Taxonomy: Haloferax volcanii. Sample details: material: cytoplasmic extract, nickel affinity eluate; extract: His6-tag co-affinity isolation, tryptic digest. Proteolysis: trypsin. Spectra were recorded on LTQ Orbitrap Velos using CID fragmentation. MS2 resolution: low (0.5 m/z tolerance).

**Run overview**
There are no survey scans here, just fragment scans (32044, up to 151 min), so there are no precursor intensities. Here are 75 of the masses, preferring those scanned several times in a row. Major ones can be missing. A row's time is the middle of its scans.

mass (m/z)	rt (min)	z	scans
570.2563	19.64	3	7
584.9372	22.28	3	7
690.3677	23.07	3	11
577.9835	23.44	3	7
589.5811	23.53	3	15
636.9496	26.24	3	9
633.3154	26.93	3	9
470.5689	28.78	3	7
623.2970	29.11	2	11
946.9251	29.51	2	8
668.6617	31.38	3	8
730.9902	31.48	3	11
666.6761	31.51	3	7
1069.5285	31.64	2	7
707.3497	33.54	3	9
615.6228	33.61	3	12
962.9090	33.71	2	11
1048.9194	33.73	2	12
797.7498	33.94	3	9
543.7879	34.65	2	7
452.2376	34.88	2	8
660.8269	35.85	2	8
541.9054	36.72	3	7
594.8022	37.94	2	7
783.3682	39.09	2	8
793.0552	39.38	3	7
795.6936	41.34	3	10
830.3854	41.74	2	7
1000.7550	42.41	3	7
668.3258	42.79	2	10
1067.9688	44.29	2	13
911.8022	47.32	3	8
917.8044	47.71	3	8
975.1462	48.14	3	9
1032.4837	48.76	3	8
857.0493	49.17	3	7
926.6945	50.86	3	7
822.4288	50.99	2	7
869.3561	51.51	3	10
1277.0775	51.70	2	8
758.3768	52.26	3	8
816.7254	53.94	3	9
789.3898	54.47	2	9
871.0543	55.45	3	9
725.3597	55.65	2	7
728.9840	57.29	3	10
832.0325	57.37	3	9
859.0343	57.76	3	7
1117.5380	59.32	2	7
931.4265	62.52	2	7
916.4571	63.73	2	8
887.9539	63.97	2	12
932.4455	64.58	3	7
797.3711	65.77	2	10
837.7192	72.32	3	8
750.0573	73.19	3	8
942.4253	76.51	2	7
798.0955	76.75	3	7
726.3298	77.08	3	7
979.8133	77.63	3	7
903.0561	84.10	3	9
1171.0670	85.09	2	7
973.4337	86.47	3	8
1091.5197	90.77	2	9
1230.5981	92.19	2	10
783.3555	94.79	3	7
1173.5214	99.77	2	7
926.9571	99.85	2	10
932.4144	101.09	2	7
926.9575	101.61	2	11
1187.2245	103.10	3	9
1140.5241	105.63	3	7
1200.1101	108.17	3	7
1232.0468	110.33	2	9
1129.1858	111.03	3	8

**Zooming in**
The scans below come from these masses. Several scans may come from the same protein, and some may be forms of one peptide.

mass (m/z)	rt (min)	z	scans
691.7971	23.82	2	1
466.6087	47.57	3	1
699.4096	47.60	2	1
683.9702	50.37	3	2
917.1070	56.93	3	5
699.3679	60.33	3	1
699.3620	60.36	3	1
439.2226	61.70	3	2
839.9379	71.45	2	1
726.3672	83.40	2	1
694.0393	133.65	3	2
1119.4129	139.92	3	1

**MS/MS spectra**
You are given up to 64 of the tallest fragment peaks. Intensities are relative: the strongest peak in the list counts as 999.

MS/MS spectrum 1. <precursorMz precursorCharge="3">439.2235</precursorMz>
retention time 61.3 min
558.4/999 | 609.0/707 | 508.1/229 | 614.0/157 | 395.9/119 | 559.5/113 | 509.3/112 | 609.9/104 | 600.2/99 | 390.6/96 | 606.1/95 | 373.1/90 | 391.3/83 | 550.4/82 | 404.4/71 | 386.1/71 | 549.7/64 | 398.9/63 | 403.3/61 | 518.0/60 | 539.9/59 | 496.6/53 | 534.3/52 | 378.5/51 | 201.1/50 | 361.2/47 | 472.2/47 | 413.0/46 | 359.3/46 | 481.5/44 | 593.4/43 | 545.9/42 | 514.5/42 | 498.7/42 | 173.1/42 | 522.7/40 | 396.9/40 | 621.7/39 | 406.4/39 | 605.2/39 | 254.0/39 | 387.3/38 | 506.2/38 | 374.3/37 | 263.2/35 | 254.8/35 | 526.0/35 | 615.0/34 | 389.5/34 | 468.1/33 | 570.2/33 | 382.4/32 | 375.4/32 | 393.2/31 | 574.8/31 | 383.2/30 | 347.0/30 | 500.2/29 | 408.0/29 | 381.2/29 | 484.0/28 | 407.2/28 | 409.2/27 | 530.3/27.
Peptide candidates:
- VTADHNGIFWR	99%
Protein: Succinylglutamate desuccinylase/aspartoacylase family protein (JK351_07205, A0A8T5CKY7)
Interpreted peaks:
| m/z | ion |
|---|---|
| 201.1 | b2 |
| 361.2 | y2 |
| 395.9 | b8-H2O++ |
| 508.1 | y3 |
| 558.4 | y9++ |
| 609.0 | y10++ |

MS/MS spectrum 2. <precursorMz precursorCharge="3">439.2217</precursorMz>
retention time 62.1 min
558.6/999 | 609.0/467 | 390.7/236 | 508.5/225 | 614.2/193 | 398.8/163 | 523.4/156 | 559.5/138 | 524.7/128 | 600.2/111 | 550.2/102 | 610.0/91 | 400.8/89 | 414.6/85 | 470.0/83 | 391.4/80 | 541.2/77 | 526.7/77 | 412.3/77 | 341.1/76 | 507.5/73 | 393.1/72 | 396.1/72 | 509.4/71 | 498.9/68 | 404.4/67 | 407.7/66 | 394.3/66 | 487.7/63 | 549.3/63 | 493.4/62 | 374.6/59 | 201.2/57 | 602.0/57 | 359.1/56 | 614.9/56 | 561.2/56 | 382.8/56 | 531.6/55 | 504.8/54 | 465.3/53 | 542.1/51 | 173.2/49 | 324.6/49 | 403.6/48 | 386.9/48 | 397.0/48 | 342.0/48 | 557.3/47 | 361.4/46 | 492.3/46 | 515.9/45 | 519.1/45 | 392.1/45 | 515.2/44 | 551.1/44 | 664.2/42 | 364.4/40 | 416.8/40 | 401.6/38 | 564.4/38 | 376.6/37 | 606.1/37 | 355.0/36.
The same precursor as scan 1. Recurring here: scan 1's b2, y3, y9++ and y10++.
Peptide candidates:
- VTADHNGIFWR	75%
- anything else	25%
Protein: Succinylglutamate desuccinylase/aspartoacylase family protein (JK351_07205, A0A8T5CKY7), if the peptide is right
Interpreted peaks:
| m/z | ion |
|---|---|
| 201.2 | b2 |
| 508.5 | y3 |
| 509.4 | y3 M+1 |
| 558.6 | y9++ |
| 609.0 | y10++ |

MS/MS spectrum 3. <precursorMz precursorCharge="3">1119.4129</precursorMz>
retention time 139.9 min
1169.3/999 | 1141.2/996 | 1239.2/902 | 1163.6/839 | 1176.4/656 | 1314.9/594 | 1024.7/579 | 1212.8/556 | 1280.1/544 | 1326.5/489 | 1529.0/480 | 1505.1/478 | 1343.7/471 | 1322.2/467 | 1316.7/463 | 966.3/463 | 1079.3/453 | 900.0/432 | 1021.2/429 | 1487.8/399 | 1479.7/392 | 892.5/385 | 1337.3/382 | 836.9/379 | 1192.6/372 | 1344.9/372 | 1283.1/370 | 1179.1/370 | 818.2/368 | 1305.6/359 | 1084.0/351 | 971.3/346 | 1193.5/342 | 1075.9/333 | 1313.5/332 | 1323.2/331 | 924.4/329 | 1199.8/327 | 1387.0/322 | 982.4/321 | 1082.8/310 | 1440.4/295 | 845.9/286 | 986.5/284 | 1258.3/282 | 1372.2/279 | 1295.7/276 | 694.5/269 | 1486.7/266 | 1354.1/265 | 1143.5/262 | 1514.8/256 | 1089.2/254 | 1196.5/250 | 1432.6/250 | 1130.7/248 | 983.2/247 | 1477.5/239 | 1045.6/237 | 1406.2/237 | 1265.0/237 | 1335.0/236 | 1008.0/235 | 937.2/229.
Peptide candidates: unknown

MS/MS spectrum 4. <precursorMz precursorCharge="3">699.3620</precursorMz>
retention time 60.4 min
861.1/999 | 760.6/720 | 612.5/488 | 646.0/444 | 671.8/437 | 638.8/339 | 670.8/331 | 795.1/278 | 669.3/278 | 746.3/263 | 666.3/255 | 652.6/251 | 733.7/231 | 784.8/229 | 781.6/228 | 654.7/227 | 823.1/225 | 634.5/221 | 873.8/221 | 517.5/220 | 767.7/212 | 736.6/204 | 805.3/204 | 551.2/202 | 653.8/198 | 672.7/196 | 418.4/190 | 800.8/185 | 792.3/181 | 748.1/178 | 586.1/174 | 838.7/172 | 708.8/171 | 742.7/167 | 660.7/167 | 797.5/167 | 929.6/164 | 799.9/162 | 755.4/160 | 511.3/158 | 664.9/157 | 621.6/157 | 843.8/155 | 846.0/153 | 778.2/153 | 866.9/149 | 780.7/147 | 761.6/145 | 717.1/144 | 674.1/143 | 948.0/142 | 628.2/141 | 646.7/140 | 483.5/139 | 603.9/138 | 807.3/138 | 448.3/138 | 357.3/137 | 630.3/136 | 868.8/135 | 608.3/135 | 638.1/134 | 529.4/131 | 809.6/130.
Peptide candidates:
- RAEEHITQEELATAVGVSR	98%
Protein: Helix-turn-helix domain-containing protein (FQA18_07040, A0A558GC45)
Interpreted peaks:
| m/z | ion |
|---|---|
| 357.3 | b3 |
| 418.4 | y4 |
| 517.5 | y5 |
| 612.5 | b10++ |
| 669.3 | b11++ |
| 736.6 | b6 |
| 760.6 | y8 |
| 761.6 | y8 M+1 |
| 868.8 | b16++ |
| 873.8 | y9 |

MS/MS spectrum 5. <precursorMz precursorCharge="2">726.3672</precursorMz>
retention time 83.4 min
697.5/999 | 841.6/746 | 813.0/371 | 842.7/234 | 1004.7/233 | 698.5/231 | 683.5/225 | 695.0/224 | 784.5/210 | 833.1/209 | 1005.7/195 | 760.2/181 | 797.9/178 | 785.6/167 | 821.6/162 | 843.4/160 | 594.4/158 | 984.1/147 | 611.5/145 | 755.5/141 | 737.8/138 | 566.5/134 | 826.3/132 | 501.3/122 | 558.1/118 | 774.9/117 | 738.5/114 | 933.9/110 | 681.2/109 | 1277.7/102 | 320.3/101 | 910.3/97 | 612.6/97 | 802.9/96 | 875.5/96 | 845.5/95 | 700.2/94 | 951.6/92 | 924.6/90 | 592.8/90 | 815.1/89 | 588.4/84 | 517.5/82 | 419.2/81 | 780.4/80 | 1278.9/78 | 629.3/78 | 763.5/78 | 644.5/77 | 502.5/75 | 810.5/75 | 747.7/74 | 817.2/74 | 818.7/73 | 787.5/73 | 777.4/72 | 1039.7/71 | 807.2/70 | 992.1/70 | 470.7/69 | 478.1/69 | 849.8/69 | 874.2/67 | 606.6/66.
Peptide candidates:
- GFDQYGSPVGGLVR	99%
Protein: Succinylglutamate desuccinylase/aspartoacylase family protein (JK351_07205, A0A8T5CKY7)
Interpreted peaks:
| m/z | ion |
|---|---|
| 320.3 | b3 |
| 501.3 | y5 |
| 594.4 | b5-NH3 |
| 611.5 | b5 |
| 697.5 | y7 |
| 698.5 | y7 M+1 |
| 738.5 | b7-NH3 |
| 755.5 | b7 |
| 784.5 | y8 |
| 841.6 | y9 |
| 842.7 | y9 M+1 |
| 951.6 | b9 |
| 1004.7 | y10 |
| 1277.7 | b13 |

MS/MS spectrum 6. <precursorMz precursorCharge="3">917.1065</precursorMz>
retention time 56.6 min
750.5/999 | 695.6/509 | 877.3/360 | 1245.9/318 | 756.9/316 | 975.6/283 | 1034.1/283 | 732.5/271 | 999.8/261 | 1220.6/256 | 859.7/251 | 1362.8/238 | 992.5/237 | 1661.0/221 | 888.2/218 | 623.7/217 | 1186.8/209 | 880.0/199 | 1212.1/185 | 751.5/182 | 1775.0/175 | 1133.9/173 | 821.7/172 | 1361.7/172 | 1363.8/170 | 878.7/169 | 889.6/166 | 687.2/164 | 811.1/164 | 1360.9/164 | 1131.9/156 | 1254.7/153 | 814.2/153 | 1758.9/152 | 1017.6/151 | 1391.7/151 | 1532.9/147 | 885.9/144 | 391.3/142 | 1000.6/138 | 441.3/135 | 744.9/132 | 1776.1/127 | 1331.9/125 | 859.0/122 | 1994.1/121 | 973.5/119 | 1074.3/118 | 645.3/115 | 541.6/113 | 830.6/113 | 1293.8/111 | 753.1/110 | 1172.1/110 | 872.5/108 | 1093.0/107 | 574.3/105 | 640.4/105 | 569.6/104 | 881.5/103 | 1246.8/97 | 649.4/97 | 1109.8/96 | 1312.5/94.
Peptide candidates:
- PISADRFETIDDGNENPKPGTNAYK	90%
Protein: MarR family transcriptional regulator (JK351_18790, A0A8T5D3X4)
Interpreted peaks:
| m/z | ion |
|---|---|
| 623.7 | b11++ |
| 640.4 | b6 |
| 695.6 | y13++ |
| 732.5 | y7-H2O |
| 750.5 | y7 |
| 751.5 | y7 M+1 |
| 753.1 | y14++ |
| 878.7 | y8 |
| 888.2 | b16++ |
| 975.6 | y9 |
| 999.8 | b9-H2O |
| 1017.6 | b9 |
| 1133.9 | y20++ |
| 1220.6 | b23++ |
| 1245.9 | b11 |
| 1246.8 | b11 M+1 |
| 1360.9 | b12 |
| 1361.7 | b12 M+1 |
| 1661.0 | b15 |
| 1775.0 | b16 |
| 1776.1 | b16 M+1 |

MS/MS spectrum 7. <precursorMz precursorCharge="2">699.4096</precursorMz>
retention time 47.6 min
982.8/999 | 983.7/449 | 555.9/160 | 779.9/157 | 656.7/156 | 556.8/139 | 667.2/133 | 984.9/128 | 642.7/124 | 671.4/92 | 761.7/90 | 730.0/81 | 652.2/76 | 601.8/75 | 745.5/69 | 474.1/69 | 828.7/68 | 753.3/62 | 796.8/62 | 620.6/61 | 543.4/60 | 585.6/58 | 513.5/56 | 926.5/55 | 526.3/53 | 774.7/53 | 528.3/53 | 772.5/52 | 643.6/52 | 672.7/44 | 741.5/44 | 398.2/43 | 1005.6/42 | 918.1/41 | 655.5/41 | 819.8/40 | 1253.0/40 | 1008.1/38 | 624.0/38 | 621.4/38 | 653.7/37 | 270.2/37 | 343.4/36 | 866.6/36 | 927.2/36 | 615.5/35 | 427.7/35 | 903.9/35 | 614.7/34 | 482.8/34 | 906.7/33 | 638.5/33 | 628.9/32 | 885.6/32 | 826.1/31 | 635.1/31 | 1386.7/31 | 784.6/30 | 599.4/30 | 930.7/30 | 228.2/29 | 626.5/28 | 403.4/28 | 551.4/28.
Peptide candidates:
- TSVKPGSVGPTLVR	99%
Protein: MarR family transcriptional regulator (JK351_18790, A0A8T5D3X4)
Interpreted peaks:
| m/z | ion |
|---|---|
| 513.5 | b5 |
| 555.9 | y11++ |
| 585.6 | y5 |
| 642.7 | y6 |
| 643.6 | y6 M+1 |
| 828.7 | y8 |
| 885.6 | y9 |
| 982.8 | y10 |
| 983.7 | y10 M+1 |

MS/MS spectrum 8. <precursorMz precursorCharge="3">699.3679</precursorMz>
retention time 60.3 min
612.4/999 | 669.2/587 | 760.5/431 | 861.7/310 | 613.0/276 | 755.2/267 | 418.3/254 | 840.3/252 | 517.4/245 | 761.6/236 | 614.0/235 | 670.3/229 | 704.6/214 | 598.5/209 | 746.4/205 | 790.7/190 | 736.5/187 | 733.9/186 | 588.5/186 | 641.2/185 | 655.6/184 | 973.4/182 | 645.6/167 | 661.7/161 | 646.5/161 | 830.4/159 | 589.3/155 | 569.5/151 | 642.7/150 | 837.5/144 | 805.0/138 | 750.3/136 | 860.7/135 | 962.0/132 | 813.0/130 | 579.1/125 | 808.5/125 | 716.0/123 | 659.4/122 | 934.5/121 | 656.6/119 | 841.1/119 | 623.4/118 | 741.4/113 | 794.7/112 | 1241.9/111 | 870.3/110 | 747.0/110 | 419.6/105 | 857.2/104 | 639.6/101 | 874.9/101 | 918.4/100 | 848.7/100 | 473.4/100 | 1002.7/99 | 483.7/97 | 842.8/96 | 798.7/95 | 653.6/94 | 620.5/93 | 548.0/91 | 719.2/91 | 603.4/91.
Same precursor as scan 4 and at about the same time. Shared peaks include scan 4's b6, b10++, b11++, y4, y5 and y8.
Peptide candidates:
- RAEEHITQEELATAVGVSR	90%
Protein: Helix-turn-helix domain-containing protein (FQA18_07040, A0A558GC45)
Interpreted peaks:
| m/z | ion |
|---|---|
| 418.3 | y4 |
| 517.4 | y5 |
| 548.0 | b9++ |
| 588.5 | y6 |
| 612.4 | b10++ |
| 623.4 | b5 |
| 669.2 | b11++ |
| 704.6 | b12++ |
| 736.5 | b6 |
| 755.2 | b13++ |
| 760.5 | y8 |
| 761.6 | y8 M+1 |
| 790.7 | b14++ |
| 837.5 | b7 |
| 840.3 | b15++ |
| 861.7 | y16-H2O++ |
| 918.4 | b17++ |
| 1002.7 | y10 |

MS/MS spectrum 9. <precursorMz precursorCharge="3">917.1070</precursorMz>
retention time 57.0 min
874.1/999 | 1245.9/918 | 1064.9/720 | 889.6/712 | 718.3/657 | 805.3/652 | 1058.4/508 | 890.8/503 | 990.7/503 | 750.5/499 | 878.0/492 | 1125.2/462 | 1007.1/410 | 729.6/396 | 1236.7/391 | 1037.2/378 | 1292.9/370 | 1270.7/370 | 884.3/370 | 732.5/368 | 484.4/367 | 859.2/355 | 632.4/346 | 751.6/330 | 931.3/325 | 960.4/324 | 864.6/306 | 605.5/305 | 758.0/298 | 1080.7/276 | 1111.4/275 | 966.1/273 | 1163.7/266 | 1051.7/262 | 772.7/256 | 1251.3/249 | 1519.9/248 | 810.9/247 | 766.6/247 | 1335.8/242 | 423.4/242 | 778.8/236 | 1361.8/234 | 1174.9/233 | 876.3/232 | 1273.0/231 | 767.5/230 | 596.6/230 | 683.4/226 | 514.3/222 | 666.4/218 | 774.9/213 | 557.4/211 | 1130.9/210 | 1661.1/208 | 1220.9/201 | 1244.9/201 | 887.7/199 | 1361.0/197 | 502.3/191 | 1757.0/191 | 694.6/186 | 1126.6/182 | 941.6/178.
Same precursor as scan 6 and at about the same time. Shared peaks include that scan's b11, b12, b15, b23++ and y7.
Peptide candidates:
- PISADRFETIDDGNENPKPGTNAYK	99%
Protein: MarR family transcriptional regulator (JK351_18790, A0A8T5D3X4)
Interpreted peaks:
| m/z | ion |
|---|---|
| 484.4 | b5 |
| 596.6 | y5 |
| 750.5 | y7 |
| 766.6 | b14++ |
| 1130.9 | b10 |
| 1220.9 | b23++ |
| 1245.9 | b11 |
| 1361.0 | b12 |
| 1661.1 | b15 |

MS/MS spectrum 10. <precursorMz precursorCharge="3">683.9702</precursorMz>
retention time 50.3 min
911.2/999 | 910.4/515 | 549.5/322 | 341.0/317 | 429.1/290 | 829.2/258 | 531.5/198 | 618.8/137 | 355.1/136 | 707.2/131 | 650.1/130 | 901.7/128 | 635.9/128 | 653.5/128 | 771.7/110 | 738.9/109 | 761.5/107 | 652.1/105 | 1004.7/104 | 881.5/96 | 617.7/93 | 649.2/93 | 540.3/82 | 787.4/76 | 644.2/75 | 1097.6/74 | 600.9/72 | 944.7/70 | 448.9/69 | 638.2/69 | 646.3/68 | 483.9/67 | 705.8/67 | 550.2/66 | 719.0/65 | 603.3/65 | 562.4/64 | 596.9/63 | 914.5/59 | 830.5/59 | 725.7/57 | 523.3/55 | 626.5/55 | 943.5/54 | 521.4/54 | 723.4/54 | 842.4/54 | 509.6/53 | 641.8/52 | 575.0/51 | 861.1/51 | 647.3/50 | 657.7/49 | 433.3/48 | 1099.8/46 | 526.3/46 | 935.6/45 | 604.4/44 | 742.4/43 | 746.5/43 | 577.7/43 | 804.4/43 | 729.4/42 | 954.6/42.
Peptide candidates:
- TEYDEDSIPSHTLESNGR	90%
Protein: Uncharacterized protein (JK351_19880, A0A8T5CGU9)
Interpreted peaks:
| m/z | ion |
|---|---|
| 433.3 | y4 |
| 540.3 | y10-H2O++ |
| 549.5 | y10++ |
| 562.4 | y5 |
| 638.2 | b5 |
| 649.2 | y12++ |
| 707.2 | y13++ |
| 771.7 | y14++ |
| 829.2 | y15++ |
| 910.4 | y16++ or b16++ |
| 1097.6 | y10 |

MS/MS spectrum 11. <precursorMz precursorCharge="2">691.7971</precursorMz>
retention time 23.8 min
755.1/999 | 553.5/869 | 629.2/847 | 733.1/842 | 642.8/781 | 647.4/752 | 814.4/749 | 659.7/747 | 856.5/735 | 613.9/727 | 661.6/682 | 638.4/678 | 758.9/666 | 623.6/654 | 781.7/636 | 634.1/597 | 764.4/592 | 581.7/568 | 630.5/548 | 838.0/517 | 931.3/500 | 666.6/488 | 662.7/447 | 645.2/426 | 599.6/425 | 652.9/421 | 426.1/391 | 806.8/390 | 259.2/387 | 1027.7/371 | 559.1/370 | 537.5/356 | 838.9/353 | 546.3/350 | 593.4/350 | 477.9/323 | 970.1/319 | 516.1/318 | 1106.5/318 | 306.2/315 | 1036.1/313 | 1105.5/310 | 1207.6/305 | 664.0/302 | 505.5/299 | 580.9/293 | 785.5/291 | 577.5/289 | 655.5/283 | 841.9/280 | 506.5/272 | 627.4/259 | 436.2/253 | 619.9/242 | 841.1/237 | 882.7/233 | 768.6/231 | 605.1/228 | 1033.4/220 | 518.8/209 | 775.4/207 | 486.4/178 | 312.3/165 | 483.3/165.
Peptide candidates: not identified

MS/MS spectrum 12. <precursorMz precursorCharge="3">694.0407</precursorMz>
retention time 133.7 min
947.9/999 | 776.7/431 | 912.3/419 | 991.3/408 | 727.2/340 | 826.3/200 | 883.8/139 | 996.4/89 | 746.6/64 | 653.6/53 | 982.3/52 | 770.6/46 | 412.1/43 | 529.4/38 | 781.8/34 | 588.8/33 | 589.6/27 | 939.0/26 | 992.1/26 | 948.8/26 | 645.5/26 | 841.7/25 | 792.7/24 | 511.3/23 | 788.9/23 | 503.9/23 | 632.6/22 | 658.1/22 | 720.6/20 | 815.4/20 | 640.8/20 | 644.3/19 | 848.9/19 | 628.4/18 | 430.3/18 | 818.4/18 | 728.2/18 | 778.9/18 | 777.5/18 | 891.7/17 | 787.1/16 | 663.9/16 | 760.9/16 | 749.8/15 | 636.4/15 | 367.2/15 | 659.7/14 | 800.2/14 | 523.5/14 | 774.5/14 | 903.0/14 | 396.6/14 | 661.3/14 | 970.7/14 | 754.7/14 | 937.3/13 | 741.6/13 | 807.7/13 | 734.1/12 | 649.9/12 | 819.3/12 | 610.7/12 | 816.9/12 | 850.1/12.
Peptide candidates:
- VSAGDVVFEVADVFGTLKAR	99%
Protein: Succinylglutamate desuccinylase/aspartoacylase family protein (JK351_07205, A0A8T5CKY7)
Interpreted peaks:
| m/z | ion |
|---|---|
| 503.9 | y9++ |
| 511.3 | b6-H2O |
| 529.4 | b6 |
| 645.5 | y6 |
| 653.6 | y12++ |
| 727.2 | y13++ |
| 776.7 | y14++ |
| 792.7 | y7 |
| 826.3 | y15++ |
| 883.8 | y16++ |
| 912.3 | y17++ |
| 947.9 | y18++ |
| 991.3 | y19++ |

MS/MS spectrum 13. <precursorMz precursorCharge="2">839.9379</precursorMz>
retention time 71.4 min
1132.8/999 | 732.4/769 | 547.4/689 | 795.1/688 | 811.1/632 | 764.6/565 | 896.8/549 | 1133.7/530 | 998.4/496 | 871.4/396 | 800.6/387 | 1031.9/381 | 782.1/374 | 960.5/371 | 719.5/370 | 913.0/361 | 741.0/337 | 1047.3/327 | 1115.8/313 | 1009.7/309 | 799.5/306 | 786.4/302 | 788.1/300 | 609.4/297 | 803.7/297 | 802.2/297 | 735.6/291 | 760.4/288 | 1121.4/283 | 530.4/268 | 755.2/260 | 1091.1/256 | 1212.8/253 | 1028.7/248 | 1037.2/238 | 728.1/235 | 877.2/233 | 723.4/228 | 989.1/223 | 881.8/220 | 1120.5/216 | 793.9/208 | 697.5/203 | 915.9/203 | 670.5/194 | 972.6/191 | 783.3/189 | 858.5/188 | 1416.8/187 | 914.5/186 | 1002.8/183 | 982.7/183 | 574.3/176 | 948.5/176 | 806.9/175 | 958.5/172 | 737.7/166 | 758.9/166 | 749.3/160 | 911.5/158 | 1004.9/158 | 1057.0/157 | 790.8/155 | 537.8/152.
Peptide candidates:
- ARGFDQYGSPVGGLVR	60%
- anything else	40%
Protein: Succinylglutamate desuccinylase/aspartoacylase family protein (JK351_07205, A0A8T5CKY7), if the peptide is right
Interpreted peaks:
| m/z | ion |
|---|---|
| 547.4 | b5 |
| 697.5 | y7 |
| 1132.8 | y11 |
| 1133.7 | y11 M+1 |

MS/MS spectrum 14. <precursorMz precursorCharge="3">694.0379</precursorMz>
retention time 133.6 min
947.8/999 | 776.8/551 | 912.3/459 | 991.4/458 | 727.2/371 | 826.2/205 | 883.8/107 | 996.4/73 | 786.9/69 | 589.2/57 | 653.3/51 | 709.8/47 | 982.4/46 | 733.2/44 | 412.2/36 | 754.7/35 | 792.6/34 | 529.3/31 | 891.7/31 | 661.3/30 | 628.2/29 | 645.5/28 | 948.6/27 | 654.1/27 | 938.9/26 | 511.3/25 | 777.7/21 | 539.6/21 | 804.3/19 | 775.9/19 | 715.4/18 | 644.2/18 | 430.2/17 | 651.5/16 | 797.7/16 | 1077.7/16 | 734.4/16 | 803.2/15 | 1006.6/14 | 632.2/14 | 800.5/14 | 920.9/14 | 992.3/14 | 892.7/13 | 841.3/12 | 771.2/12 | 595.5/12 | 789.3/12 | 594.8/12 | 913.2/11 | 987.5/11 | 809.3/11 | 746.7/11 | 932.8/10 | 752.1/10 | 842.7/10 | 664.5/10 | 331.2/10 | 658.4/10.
The same precursor as scan 12 and at about the same time. The peaks in common include scan 12's y12++, y13++, y14++, y15++, y16++, y17++, y18++ and y19++.
Peptide candidates:
- VSAGDVVFEVADVFGTLKAR	99%
Protein: Succinylglutamate desuccinylase/aspartoacylase family protein (JK351_07205, A0A8T5CKY7)
Interpreted peaks:
| m/z | ion |
|---|---|
| 412.2 | b5-H2O |
| 511.3 | b6-H2O |
| 529.3 | b6 |
| 539.6 | y10++ |
| 589.2 | y11++ |
| 645.5 | y6 |
| 653.3 | y12++ |
| 661.3 | y19+++ |
| 727.2 | y13++ |
| 776.8 | y14++ |
| 792.6 | y7 |
| 826.2 | y15++ |
| 883.8 | y16++ |
| 891.7 | y8 |
| 892.7 | y8 M+1 |
| 912.3 | y17++ |
| 947.8 | y18++ |
| 991.4 | y19++ |

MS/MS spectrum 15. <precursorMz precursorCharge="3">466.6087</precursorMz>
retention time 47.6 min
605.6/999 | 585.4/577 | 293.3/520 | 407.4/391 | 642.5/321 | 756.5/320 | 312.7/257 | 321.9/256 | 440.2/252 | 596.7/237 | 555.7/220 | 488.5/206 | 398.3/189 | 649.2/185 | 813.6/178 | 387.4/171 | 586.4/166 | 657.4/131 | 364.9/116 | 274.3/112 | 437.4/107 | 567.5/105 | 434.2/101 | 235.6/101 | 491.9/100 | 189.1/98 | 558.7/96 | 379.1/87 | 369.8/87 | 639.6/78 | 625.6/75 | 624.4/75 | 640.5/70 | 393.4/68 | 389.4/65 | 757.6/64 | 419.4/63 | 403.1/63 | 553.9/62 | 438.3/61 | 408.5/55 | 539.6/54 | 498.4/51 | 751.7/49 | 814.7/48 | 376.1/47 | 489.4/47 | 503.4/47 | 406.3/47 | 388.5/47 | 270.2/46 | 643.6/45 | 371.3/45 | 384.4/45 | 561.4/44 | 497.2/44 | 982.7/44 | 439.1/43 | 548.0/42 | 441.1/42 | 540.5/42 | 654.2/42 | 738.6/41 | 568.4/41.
The same neutral mass as scan 7, in a different charge state and at about the same time. Shared peaks include that scan's y5, y6, y10 and y11++.
Peptide candidates:
- TSVKPGSVGPTLVR	99%
Protein: MarR family transcriptional regulator (JK351_18790, A0A8T5D3X4)
Interpreted peaks:
| m/z | ion |
|---|---|
| 189.1 | b2 |
| 274.3 | y2 |
| 293.3 | y5++ |
| 321.9 | y6++ |
| 369.8 | b8-H2O++ |
| 379.1 | b8++ |
| 387.4 | y3 |
| 388.5 | y3 M+1 |
| 398.3 | b4-H2O or b9-H2O++ |
| 407.4 | b9++ |
| 488.5 | y4 |
| 489.4 | y4 M+1 |
| 491.9 | y10++ |
| 555.7 | y11++ |
| 567.5 | y5-H2O |
| 585.4 | y5 |
| 586.4 | y5 M+1 |
| 596.7 | y12-H2O++ |
| 605.6 | y12++ |
| 624.4 | y6-H2O |
| 642.5 | y6 |
| 643.6 | y6 M+1 |
| 649.2 | y13++ |
| 657.4 | b7 |
| 756.5 | b8 |
| 757.6 | b8 M+1 |
| 813.6 | b9 |
| 814.7 | b9 M+1 |
| 982.7 | y10 |

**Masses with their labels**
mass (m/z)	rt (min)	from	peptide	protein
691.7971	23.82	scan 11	not assigned	-
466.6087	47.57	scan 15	TSVKPGSVGPTLVR	MarR family transcriptional regulator (A0A8T5D3X4)
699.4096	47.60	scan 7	TSVKPGSVGPTLVR	MarR family transcriptional regulator (A0A8T5D3X4)
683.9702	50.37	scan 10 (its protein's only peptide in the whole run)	TEYDEDSIPSHTLESNGR	Uncharacterized protein (A0A8T5CGU9) (rests on one peptide)
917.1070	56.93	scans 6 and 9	PISADRFETIDDGNENPKPGTNAYK	MarR family transcriptional regulator (A0A8T5D3X4)
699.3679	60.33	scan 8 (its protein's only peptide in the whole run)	RAEEHITQEELATAVGVSR	Helix-turn-helix domain-containing protein (A0A558GC45) (rests on one peptide)
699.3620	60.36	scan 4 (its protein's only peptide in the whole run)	RAEEHITQEELATAVGVSR	Helix-turn-helix domain-containing protein (A0A558GC45) (rests on one peptide)
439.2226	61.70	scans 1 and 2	VTADHNGIFWR	Succinylglutamate desuccinylase/aspartoacylase family protein (A0A8T5CKY7)
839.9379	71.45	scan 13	ARGFDQYGSPVGGLVR (uncertain)	Succinylglutamate desuccinylase/aspartoacylase family protein (A0A8T5CKY7), if the peptide is right
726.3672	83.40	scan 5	GFDQYGSPVGGLVR	Succinylglutamate desuccinylase/aspartoacylase family protein (A0A8T5CKY7)
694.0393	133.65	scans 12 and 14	VSAGDVVFEVADVFGTLKAR	Succinylglutamate desuccinylase/aspartoacylase family protein (A0A8T5CKY7)
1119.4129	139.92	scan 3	not assigned	-

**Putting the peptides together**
- Scans 1, 5, 12 and 14: 3 peptides of Succinylglutamate desuccinylase/aspartoacylase family protein (JK351_07205, A0A8T5CKY7). These scans cover residues 243-256 and 265-295 of its 318 residues. Scans 2 and 13 may belong here too.
- Scans 6, 7, 9 and 15: 2 peptides of MarR family transcriptional regulator (JK351_18790, A0A8T5D3X4). These scans cover residues 2-26 and 48-61 of its 120 residues.